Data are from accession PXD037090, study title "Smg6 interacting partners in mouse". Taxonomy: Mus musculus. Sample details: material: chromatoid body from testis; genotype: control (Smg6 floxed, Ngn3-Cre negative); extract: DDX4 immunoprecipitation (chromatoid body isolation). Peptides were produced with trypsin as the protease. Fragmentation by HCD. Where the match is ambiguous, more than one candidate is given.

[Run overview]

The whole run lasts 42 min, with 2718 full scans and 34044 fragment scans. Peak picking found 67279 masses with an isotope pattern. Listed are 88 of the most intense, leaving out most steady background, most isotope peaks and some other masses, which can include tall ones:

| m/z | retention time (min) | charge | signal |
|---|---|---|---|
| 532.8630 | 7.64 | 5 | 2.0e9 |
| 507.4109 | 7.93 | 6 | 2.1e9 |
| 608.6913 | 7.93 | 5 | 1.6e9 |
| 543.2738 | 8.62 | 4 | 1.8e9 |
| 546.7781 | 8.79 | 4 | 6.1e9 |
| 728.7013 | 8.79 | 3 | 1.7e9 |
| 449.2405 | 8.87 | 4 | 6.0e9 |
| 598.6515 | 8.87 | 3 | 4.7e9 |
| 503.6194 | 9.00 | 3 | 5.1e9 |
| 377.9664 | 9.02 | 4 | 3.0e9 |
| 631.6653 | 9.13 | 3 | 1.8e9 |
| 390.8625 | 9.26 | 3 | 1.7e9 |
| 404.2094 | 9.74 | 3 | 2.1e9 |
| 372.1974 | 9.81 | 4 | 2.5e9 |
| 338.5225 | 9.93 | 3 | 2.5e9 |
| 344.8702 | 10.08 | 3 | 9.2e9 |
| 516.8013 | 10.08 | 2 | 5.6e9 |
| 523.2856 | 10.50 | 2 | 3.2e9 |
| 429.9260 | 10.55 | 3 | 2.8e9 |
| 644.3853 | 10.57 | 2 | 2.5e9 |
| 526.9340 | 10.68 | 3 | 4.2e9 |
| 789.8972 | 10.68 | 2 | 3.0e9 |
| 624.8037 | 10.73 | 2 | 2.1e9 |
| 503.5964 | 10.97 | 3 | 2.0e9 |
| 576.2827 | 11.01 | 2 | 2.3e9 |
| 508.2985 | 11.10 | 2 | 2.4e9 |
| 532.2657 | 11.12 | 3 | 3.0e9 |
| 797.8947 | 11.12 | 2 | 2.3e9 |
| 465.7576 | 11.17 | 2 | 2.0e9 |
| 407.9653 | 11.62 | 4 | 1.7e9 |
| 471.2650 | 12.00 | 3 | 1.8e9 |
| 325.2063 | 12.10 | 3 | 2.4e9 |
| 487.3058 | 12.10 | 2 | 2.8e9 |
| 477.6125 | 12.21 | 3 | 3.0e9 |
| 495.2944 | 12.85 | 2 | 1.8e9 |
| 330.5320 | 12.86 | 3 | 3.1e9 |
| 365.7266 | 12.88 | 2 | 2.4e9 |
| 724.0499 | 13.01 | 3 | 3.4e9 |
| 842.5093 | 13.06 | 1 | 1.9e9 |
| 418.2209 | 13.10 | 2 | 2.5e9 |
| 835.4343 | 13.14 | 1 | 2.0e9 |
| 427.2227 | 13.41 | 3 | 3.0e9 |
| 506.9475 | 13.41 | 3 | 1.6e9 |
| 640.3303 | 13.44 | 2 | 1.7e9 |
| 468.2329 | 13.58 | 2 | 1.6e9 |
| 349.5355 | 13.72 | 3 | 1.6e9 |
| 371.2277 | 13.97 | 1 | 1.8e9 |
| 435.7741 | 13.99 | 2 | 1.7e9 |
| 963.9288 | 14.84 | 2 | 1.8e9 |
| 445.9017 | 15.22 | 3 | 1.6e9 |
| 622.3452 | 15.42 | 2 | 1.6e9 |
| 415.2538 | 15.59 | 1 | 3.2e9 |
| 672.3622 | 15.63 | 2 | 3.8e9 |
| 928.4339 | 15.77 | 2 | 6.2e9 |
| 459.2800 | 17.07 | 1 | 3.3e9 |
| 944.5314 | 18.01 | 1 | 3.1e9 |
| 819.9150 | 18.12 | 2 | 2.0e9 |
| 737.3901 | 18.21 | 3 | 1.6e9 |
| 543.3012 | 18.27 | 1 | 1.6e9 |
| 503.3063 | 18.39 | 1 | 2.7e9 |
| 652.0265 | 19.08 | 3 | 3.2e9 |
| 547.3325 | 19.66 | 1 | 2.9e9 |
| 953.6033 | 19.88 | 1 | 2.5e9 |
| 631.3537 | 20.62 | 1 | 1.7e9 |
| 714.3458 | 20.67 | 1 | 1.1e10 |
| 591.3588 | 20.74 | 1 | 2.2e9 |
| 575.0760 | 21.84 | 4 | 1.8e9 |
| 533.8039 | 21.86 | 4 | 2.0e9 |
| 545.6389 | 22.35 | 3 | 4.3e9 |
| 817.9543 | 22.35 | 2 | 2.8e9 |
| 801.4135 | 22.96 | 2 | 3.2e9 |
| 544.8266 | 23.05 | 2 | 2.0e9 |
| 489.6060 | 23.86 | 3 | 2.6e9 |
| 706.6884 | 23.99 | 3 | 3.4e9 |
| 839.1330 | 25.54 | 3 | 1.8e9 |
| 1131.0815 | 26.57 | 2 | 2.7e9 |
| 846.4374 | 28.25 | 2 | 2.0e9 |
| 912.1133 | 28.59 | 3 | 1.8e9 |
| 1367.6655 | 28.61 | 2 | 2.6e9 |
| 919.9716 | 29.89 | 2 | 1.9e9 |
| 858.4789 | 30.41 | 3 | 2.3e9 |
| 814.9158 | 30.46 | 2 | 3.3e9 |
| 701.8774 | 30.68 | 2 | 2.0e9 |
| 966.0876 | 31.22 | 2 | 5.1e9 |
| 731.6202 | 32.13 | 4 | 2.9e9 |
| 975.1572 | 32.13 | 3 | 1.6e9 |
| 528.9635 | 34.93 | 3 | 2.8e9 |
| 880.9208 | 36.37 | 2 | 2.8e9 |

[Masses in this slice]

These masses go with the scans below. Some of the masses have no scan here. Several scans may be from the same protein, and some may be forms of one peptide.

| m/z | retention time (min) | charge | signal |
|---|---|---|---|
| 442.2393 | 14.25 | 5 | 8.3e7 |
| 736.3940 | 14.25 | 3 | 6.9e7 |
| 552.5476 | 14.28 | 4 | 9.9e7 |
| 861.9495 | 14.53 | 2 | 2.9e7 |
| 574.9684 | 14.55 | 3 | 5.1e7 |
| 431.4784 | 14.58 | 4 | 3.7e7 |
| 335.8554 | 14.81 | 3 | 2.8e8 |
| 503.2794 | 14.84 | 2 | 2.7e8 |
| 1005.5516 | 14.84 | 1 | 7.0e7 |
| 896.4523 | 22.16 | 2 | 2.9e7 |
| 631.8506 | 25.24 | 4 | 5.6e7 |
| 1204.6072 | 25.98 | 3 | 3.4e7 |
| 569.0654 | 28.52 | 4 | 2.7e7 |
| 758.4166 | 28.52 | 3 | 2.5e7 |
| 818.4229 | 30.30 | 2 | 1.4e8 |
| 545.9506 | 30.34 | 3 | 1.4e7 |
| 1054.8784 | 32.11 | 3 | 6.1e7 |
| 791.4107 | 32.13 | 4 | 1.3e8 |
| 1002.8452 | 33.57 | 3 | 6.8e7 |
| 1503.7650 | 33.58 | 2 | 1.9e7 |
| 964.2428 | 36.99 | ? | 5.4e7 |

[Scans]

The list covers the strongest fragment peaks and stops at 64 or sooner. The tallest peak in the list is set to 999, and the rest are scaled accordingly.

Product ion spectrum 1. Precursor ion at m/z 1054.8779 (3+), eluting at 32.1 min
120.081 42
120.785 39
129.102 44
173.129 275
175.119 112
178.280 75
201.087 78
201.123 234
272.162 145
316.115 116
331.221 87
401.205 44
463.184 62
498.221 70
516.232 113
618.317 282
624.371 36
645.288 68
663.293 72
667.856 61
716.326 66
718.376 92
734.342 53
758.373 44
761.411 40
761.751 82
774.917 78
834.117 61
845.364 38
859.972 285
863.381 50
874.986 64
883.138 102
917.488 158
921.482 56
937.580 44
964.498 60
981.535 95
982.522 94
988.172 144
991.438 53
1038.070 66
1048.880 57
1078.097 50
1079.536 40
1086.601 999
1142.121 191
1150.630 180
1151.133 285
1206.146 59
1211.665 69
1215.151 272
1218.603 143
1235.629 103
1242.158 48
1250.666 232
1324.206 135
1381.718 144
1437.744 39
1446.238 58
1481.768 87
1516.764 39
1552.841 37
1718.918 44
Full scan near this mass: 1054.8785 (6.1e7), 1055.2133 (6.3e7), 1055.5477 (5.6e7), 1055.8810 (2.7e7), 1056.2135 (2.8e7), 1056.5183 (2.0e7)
Peaks accounted for: {"Imm-F": 120.081, "a2": 173.129, "y1": 175.119, "int. AE": 201.087, "b2": 201.123, "b3": 272.162, "int. AED": 316.115, "y2": 331.221, "b4": 401.205, "int. AEDF": 463.184, "b5-H2O": 498.221, "b5": 516.232, "y10++": 618.317, "int. PIKDAV": 624.371, "b6-H2O": 645.288, "b6": 663.293, "y11++": 667.856, "b7-H2O": 716.326, "y12++": 718.376, "b7": 734.342, "b14++": 758.373, "y13++": 774.917, "b8-H2O": 845.364, "y15++": 859.972, "b8": 863.381, "y16++": 917.488, "b18++": 964.498, "y17++": 981.535, "y26+++": 988.172, "b9": 991.438, "y18++": 1038.070, "p-H2O+++": 1048.880, "y19-NH3++": 1078.097, "y19++": 1086.601, "y20-NH3++": 1142.121, "y20++": 1150.630, "y20++ isotope": 1151.133, "y21-H2O++": 1206.146, "y21++": 1215.151, "y10-NH3": 1218.603, "y10": 1235.629, "y22-NH3++": 1242.158, "y22++": 1250.666, "y23++": 1324.206, "y24++": 1381.718, "y25-NH3++": 1437.744, "y25++": 1446.238, "y26++": 1481.768, "y15": 1718.918}
Candidates:
* SLAEDFAEQPIKDAVITVPAFFNQAERR	99%
From: Hypoxia up-regulated protein 1 (Hyou1, Q9JKR6)

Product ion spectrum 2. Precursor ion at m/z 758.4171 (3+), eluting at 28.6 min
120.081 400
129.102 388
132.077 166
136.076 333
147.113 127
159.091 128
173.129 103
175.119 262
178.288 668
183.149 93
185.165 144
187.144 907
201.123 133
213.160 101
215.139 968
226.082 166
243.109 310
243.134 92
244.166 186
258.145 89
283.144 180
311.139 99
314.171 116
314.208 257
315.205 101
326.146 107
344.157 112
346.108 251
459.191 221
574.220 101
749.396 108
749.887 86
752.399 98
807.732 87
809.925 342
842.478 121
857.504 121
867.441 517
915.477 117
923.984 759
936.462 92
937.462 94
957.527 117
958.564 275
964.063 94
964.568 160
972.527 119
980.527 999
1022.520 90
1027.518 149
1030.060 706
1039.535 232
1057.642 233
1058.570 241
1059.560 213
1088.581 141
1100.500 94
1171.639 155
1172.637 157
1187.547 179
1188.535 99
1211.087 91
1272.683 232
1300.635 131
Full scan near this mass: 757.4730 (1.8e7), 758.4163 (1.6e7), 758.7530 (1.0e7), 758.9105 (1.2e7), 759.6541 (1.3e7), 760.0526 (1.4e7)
Peaks accounted for: {"Imm-F": 120.081, "int. SL-CO": 173.129, "y1": 175.119, "int. LV-CO": 185.165, "a2": 187.144, "int. SL": 201.123, "int. LV": 213.160, "b2": 215.139, "b3": 314.208, "int. THS": 326.146, "y13++": 809.925, "y14++": 867.441, "y15-NH3++": 915.477, "y15++": 923.984, "y16++": 980.527, "y17++": 1030.060}
Candidates:
* TLVLLDNLNVRDTHSLFFR	90%
From: Dolichyl-diphosphooligosaccharide--protein glycosyltransferase 48 kDa subunit (Ddost, O54734)

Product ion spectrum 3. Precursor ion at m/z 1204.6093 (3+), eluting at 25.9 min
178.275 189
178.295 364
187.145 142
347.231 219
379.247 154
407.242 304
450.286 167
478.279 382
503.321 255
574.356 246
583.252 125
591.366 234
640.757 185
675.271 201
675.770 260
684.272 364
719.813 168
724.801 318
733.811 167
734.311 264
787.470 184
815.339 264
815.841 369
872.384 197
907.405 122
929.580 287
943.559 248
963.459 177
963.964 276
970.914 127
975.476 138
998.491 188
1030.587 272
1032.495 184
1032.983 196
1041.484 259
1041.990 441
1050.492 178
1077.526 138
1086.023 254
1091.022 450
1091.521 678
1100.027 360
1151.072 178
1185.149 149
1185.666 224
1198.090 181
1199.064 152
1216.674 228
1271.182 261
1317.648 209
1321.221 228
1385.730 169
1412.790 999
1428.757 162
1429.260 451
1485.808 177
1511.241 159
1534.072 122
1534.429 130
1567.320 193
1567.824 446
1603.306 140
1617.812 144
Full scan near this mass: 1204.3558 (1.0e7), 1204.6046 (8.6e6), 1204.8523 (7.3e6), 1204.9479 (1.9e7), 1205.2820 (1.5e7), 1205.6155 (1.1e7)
Peaks accounted for: {"y3": 347.231, "a4": 379.247, "b4": 407.242, "a5": 450.286, "b5": 478.279, "y5": 503.321, "y6": 574.356, "b6": 591.366, "y8": 787.470, "y10": 943.559, "b18++": 963.459, "b18++ isotope": 963.964, "b9": 975.476, "y11": 1030.587, "b10": 1032.495, "b20-H2O++": 1041.484, "b20-H2O++ isotope": 1041.990, "b20++": 1050.492, "b21-H2O++": 1091.022, "b21-H2O++ isotope": 1091.521, "b21++": 1100.027, "b23++": 1198.090, "y12": 1216.674, "b12": 1317.648, "y14": 1412.790}
Candidates:
* LGVHALSC(cam)HGWVLGEHGDSSVPVWSGVNVAGVSLK picked at isotope +1	90%
From: L-lactate dehydrogenase A chain (Ldha, P06151)

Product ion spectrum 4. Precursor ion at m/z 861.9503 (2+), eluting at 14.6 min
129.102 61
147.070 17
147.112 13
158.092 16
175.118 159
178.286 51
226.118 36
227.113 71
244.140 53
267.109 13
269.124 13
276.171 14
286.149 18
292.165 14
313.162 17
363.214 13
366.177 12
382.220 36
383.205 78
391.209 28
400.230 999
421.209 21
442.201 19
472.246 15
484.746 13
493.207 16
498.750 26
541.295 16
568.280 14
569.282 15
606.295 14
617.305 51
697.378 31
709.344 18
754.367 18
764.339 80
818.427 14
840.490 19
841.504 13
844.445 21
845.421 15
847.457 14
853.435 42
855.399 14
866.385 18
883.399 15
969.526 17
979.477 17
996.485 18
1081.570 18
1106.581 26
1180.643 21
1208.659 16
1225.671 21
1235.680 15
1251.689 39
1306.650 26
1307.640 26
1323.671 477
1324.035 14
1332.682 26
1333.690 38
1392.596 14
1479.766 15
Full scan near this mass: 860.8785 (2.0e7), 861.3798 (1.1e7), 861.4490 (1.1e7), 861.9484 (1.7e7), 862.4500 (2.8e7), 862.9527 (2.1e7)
Peaks accounted for: {"y1-NH3": 158.092, "y1": 175.118, "int. PQ": 226.118, "b2-NH3": 227.113, "b2": 244.140, "int. EH": 267.109, "y2-NH3": 286.149, "a3": 363.214, "y3-H2O": 382.220, "y3-NH3": 383.205, "b3": 391.209, "y3": 400.230, "b7++": 442.201, "b8++": 498.750, "b5": 617.305, "b6": 754.367, "y13++": 818.427, "y7": 840.490, "p-NH3++": 853.435, "b7-NH3": 866.385, "b7": 883.399, "y8": 969.526, "b8-NH3": 979.477, "b8": 996.485, "y9": 1106.581, "a10": 1180.643, "b10": 1208.659, "b11-NH3": 1306.650, "b11": 1323.671, "y11": 1332.682, "y11 isotope": 1333.690, "y12": 1479.766}
Candidates:
* SRFPEHELIVDPQR	99%
From: Hypoxia up-regulated protein 1 (Hyou1, Q9JKR6)

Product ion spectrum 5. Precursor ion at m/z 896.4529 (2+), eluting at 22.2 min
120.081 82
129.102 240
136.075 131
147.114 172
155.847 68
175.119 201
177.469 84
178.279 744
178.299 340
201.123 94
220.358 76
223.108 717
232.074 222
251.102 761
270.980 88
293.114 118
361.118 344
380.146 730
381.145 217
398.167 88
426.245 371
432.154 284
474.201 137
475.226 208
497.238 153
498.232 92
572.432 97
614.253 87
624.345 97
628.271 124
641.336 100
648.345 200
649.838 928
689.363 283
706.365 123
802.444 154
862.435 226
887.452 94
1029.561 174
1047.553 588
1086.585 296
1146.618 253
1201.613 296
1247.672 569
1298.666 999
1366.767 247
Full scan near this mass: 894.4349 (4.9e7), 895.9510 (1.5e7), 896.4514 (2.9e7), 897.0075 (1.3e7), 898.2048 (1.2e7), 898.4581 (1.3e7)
Peaks accounted for: {"y1": 175.119, "b2": 232.074, "b3": 361.118, "b4": 432.154, "int. C(cam)EAI": 474.201, "y11++": 624.345, "b6-H2O": 628.271, "y5": 648.345, "y7": 862.435, "p-H2O++": 887.452, "y9-H2O": 1029.561, "y9": 1047.553, "y10": 1146.618, "y11": 1247.672}
Candidates:
* AC(cam)EAITVGKVDLSSWR	98%
From: Guanine nucleotide-binding protein-like 1 (Gnl1, P36916)

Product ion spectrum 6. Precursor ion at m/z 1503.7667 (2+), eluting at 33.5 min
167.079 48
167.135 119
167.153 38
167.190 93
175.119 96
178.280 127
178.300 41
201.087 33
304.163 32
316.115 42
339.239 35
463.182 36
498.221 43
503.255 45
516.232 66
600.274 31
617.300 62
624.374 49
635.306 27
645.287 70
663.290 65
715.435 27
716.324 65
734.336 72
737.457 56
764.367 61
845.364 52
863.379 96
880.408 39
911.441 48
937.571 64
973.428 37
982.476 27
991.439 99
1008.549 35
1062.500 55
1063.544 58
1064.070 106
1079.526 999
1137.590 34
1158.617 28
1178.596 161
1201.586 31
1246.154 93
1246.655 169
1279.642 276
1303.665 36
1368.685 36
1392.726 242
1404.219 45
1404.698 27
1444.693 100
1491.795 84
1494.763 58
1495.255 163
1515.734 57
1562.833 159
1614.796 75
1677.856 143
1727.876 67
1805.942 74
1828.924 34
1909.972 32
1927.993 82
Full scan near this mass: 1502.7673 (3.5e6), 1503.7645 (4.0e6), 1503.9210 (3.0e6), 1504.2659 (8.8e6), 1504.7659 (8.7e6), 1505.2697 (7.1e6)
Against scan 1, the neutral mass is about 156.09 Da lighter. The peaks in common include scan 1's b5, b7, b8, b9 and y1. Shifted by that mass, divided by the ion's charge: that scan's y10 to 1079.526 (y9 here), y15 to 1562.833 (y14 here), y19++ to 1008.549 (y18++ here), y23++ to 1246.154 (y22++ here), y24++ to 1303.665 (y23++ here).
Peaks accounted for: {"y1": 175.119, "int. AE": 201.087, "y2": 304.163, "int. AED": 316.115, "int. PIK": 339.239, "int. AEDF": 463.182, "b5-H2O": 498.221, "y4": 503.255, "b5": 516.232, "y5-NH3": 600.274, "y5": 617.300, "int. PIKDAV": 624.374, "b6-H2O": 645.287, "b7-H2O": 716.324, "b7": 734.336, "y6": 764.367, "b8-H2O": 845.364, "b8": 863.379, "y7": 911.441, "b9-H2O": 973.428, "y8": 982.476, "b9": 991.439, "y18++": 1008.549, "y9-NH3": 1062.500, "y19-NH3++": 1064.070, "y9": 1079.526, "y10": 1178.596, "b11": 1201.586, "y22++": 1246.154, "y22++ isotope": 1246.655, "y11": 1279.642, "y23++": 1303.665, "y12": 1392.726, "b13": 1444.693, "y13": 1491.795, "p-H2O++": 1494.763, "p-NH3++": 1495.255, "b14": 1515.734, "y14": 1562.833, "b15": 1614.796, "y15": 1677.856, "b16": 1727.876, "y16": 1805.942, "b17": 1828.924, "b18-H2O": 1909.972, "b18": 1927.993}
Candidates:
* SLAEDFAEQPIKDAVITVPAFFNQAER	99%
From: Hypoxia up-regulated protein 1 (Hyou1, Q9JKR6)

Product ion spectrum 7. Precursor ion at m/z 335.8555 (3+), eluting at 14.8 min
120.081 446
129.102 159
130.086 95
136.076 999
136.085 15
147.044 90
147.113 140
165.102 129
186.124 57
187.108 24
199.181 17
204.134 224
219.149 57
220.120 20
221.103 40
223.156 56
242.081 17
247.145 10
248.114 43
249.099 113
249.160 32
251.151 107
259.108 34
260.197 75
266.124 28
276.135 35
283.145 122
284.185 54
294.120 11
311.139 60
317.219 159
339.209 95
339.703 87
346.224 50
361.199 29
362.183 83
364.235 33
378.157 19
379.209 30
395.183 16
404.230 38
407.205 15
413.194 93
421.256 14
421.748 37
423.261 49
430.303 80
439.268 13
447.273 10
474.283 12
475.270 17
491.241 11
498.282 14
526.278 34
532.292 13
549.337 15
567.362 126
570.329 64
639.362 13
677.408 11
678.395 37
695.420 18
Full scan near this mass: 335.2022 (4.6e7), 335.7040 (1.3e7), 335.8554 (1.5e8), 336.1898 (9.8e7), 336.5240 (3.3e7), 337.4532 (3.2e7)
Peaks accounted for: {"Imm-F": 120.081, "y1-H2O": 129.102, "y1-NH3": 130.086, "Imm-Y": 136.076, "y1": 147.113, "y2-H2O": 186.124, "y2-NH3": 187.108, "y2": 204.134, "int. HL-CO": 223.156, "int. HL": 251.151, "int. QH": 266.124, "int. FQ": 276.135, "a2": 283.145, "y5++": 284.185, "b2": 311.139, "y3": 317.219, "y6-NH3++": 339.703, "int. HLL": 364.235, "int. QHL": 379.209, "int. FQH": 413.194, "int. HLLG": 421.256, "y7++": 421.748, "y4": 430.303, "int. FQHL": 526.278, "y5": 567.362, "y6-NH3": 678.395, "y6": 695.420}
Candidates:
* YFQHLLGK	99%
From: Hypoxia up-regulated protein 1 (Hyou1, Q9JKR6)

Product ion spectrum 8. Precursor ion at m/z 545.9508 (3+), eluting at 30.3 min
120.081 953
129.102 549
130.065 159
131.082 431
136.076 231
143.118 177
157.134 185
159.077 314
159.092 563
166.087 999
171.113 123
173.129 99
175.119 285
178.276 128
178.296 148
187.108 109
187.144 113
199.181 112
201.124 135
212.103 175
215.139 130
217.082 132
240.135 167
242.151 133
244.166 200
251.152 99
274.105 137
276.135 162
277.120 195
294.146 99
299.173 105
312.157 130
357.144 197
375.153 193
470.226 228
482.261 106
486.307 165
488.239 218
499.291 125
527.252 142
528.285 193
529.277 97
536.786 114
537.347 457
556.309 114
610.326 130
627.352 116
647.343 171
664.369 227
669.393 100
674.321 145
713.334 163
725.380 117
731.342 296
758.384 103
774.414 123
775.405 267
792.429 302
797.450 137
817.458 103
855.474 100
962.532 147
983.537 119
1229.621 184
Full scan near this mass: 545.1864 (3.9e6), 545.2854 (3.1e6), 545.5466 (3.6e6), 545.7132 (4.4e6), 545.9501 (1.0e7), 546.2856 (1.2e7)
Peaks accounted for: {"Imm-F": 120.081, "a2": 131.082, "int. GI-CO": 143.118, "b2": 159.077, "Imm-W": 159.092, "y1": 166.087, "int. GI": 171.113, "int. TL-CO": 187.144, "int. TL": 215.139, "int. DT": 217.082, "int. IQ": 242.151, "b3": 274.105, "y2-H2O": 276.135, "y2-NH3": 277.120, "y2": 294.146, "int. GIQ": 299.173, "b4-H2O": 357.144, "b4": 375.153, "b5-H2O": 470.226, "b5": 488.239, "int. IQKE": 499.291, "y5-NH3": 647.343, "y5": 664.369, "b6": 674.321, "b7-H2O": 713.334, "b7": 731.342, "y6-H2O": 774.414, "y6-NH3": 775.405, "y6": 792.429, "y8": 962.532, "b11": 1229.621}
Candidates:
* SADTLWGIQKELQF	99%
From: L-lactate dehydrogenase A chain (Ldha, P06151)

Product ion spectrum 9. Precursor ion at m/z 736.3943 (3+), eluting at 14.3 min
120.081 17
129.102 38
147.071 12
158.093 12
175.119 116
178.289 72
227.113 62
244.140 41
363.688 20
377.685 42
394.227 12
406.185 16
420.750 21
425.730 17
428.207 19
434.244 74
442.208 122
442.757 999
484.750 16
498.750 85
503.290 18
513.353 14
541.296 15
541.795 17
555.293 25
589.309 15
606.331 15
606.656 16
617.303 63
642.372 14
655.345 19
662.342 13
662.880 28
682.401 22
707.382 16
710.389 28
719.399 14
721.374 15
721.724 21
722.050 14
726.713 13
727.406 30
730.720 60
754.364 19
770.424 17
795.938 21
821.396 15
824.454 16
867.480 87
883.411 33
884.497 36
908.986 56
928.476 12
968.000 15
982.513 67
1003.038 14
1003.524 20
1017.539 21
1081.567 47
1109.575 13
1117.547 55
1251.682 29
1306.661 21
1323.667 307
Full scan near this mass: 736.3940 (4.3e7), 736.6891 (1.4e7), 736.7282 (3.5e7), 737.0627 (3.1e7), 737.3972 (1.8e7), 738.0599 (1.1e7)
Against scan 4, this peptide measures about 484.28 Da heavier. Recurring here: that scan's b2, b5, b6, b7, b7++, b8++, b11 and y1. Shifted by that mass: that scan's y3 to 884.497 (y7 here).
Peaks accounted for: {"Imm-F": 120.081, "y1-NH3": 158.093, "y1": 175.119, "b2-NH3": 227.113, "b2": 244.140, "b6++": 377.685, "y6++": 394.227, "y7-NH3++": 434.244, "b7++": 442.208, "y7++": 442.757, "b8++": 498.750, "y4": 503.290, "y9-NH3++": 541.296, "y9-NH3++ isotope": 541.795, "b9++": 555.293, "a5": 589.309, "b5": 617.303, "y5-NH3": 642.372, "y16+++": 655.345, "b11++": 662.342, "y11++": 662.880, "y17+++": 707.382, "int. PQRQTV": 710.389, "y12++": 727.406, "p-NH3+++": 730.720, "b6": 754.364, "y6-NH3": 770.424, "y13++": 795.938, "y7-NH3": 867.480, "b7": 883.411, "y7": 884.497, "y15++": 908.986, "y16++": 982.513, "y9-NH3": 1081.567, "b9": 1109.575, "b11-NH3": 1306.661, "b11": 1323.667}
Candidates:
* SRFPEHELIVDPQRQTVR	99%
From: Hypoxia up-regulated protein 1 (Hyou1, Q9JKR6)

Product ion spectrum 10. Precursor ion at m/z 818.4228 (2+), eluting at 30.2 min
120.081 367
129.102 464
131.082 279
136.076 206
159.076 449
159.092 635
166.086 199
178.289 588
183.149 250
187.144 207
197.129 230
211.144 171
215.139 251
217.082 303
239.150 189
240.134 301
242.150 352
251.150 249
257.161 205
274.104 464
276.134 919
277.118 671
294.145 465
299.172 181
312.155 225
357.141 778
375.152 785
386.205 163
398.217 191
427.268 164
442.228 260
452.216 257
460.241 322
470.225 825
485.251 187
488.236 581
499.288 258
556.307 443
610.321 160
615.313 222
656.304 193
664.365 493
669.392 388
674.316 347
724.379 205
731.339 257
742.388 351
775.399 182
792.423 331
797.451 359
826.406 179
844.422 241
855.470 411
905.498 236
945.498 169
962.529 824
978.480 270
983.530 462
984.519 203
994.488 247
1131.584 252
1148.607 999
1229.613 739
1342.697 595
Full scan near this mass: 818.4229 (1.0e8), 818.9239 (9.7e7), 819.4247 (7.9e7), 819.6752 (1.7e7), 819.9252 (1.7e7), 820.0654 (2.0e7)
The same neutral mass as scan 8, at another charge and at about the same time. Shared peaks include scan 8's b6, b7, b11, y1, y2, y5, y6 and y8.
Peaks accounted for: {"Imm-F": 120.081, "a2": 131.082, "b2": 159.076, "Imm-W": 159.092, "y1": 166.086, "int. TL-CO": 187.144, "int. TL-H2O": 197.129, "int. TL": 215.139, "int. DT": 217.082, "int. IQ": 242.150, "int. QK": 257.161, "b3": 274.104, "y2-H2O": 276.134, "y2-NH3": 277.118, "y2": 294.145, "int. GIQ": 299.172, "b4-H2O": 357.141, "b4": 375.152, "int. QKE": 386.205, "int. GIQK": 427.268, "a5": 460.241, "b5-H2O": 470.225, "int. WGIQ": 485.251, "b5": 488.236, "int. IQKE": 499.288, "b11++": 615.313, "b6-H2O": 656.304, "y5": 664.365, "b6": 674.316, "b7": 731.339, "y6-NH3": 775.399, "y6": 792.423, "b8-H2O": 826.406, "b8": 844.422, "y7": 905.498, "y8-NH3": 945.498, "y8": 962.529, "y9-NH3": 1131.584, "y9": 1148.607, "b11": 1229.613, "b12": 1342.697}
Candidates:
* SADTLWGIQKELQF	99%
From: L-lactate dehydrogenase A chain (Ldha, P06151)

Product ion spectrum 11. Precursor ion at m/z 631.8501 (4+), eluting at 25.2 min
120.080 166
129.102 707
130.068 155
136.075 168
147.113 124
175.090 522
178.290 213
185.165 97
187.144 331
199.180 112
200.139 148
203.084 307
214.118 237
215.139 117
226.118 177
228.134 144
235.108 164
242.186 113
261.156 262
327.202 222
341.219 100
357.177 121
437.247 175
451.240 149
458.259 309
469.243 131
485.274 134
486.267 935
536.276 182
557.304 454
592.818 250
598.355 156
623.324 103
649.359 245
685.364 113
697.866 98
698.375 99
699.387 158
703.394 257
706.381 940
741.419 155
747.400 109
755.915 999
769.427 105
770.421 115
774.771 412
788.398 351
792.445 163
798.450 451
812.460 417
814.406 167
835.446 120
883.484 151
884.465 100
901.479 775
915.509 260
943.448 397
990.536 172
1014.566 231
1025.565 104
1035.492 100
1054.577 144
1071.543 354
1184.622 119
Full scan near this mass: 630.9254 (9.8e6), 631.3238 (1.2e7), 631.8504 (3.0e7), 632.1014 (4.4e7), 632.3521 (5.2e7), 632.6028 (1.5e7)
Peaks accounted for: {"y1-H2O": 129.102, "y1": 147.113, "a2": 175.090, "int. TL-CO": 187.144, "int. NL-CO": 200.139, "b2": 203.084, "int. VN": 214.118, "int. TL": 215.139, "int. PQ": 226.118, "int. NL": 228.134, "int. LK": 242.186, "y2": 261.156, "int. IVN": 327.202, "int. NLL": 341.219, "int. DQL": 357.177, "b8++": 451.240, "int. TLKD": 458.259, "y4-NH3": 469.243, "int. LKDQ": 485.274, "y4": 486.267, "y9++": 536.276, "y5": 557.304, "y10++": 592.818, "y11++": 649.359, "y6": 685.364, "y12-NH3++": 697.866, "y18+++": 703.394, "y12++": 706.381, "y13-NH3++": 747.400, "y13++": 755.915, "y20+++": 774.771, "b7": 788.398, "y21+++": 798.450, "y14++": 812.460, "y7": 814.406, "b8": 901.479, "y8": 943.448, "y17++": 990.536, "b9": 1014.566, "y9": 1071.543, "y10": 1184.622}
Candidates:
* MATLKDQLIVNLLKEEQAPQNK	99%
From: L-lactate dehydrogenase A chain (Ldha, P06151)

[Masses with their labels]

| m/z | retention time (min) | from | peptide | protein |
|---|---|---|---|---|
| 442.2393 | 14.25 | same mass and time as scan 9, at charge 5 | SRFPEHELIVDPQRQTVR | Hyou1 |
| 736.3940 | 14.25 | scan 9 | SRFPEHELIVDPQRQTVR | Hyou1 |
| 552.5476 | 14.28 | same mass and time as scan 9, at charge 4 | SRFPEHELIVDPQRQTVR | Hyou1 |
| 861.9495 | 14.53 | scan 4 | SRFPEHELIVDPQR | Hyou1 |
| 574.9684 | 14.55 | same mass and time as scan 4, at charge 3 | SRFPEHELIVDPQR | Hyou1 |
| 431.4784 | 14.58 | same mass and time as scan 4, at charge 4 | SRFPEHELIVDPQR | Hyou1 |
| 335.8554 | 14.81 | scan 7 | YFQHLLGK | Hyou1 |
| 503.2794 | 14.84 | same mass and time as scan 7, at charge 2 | YFQHLLGK | Hyou1 |
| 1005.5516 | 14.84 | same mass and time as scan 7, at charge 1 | YFQHLLGK | Hyou1 |
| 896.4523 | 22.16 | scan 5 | AC(cam)EAITVGKVDLSSWR | Gnl1 |
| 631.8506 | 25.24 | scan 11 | MATLKDQLIVNLLKEEQAPQNK | Ldha |
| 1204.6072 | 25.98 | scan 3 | LGVHALSC(cam)HGWVLGEHGDSSVPVWSGVNVAGVSLK picked at isotope +1 | Ldha |
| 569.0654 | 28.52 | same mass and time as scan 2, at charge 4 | TLVLLDNLNVRDTHSLFFR | Ddost |
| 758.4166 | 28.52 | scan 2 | TLVLLDNLNVRDTHSLFFR | Ddost |
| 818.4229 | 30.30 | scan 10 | SADTLWGIQKELQF | Ldha |
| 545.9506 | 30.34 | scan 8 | SADTLWGIQKELQF | Ldha |
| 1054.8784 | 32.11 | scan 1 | SLAEDFAEQPIKDAVITVPAFFNQAERR | Hyou1 |
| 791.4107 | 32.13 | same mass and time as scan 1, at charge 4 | SLAEDFAEQPIKDAVITVPAFFNQAERR | Hyou1 |
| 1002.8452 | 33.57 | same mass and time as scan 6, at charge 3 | SLAEDFAEQPIKDAVITVPAFFNQAER | Hyou1 |
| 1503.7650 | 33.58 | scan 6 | SLAEDFAEQPIKDAVITVPAFFNQAER | Hyou1 |
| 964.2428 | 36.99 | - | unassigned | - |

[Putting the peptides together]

- Scans 1, 4, 6, 7 and 9: 5 peptides of Hypoxia up-regulated protein 1 (Hyou1, Q9JKR6). These scans cover residues 99-106, 118-135 and 159-186 of its 999 residues.
- Scans 3, 8, 10 and 11: 3 peptides of L-lactate dehydrogenase A chain (Ldha, P06151). These scans cover residues 1-22, 178-212 and 319-332 of its 332 residues.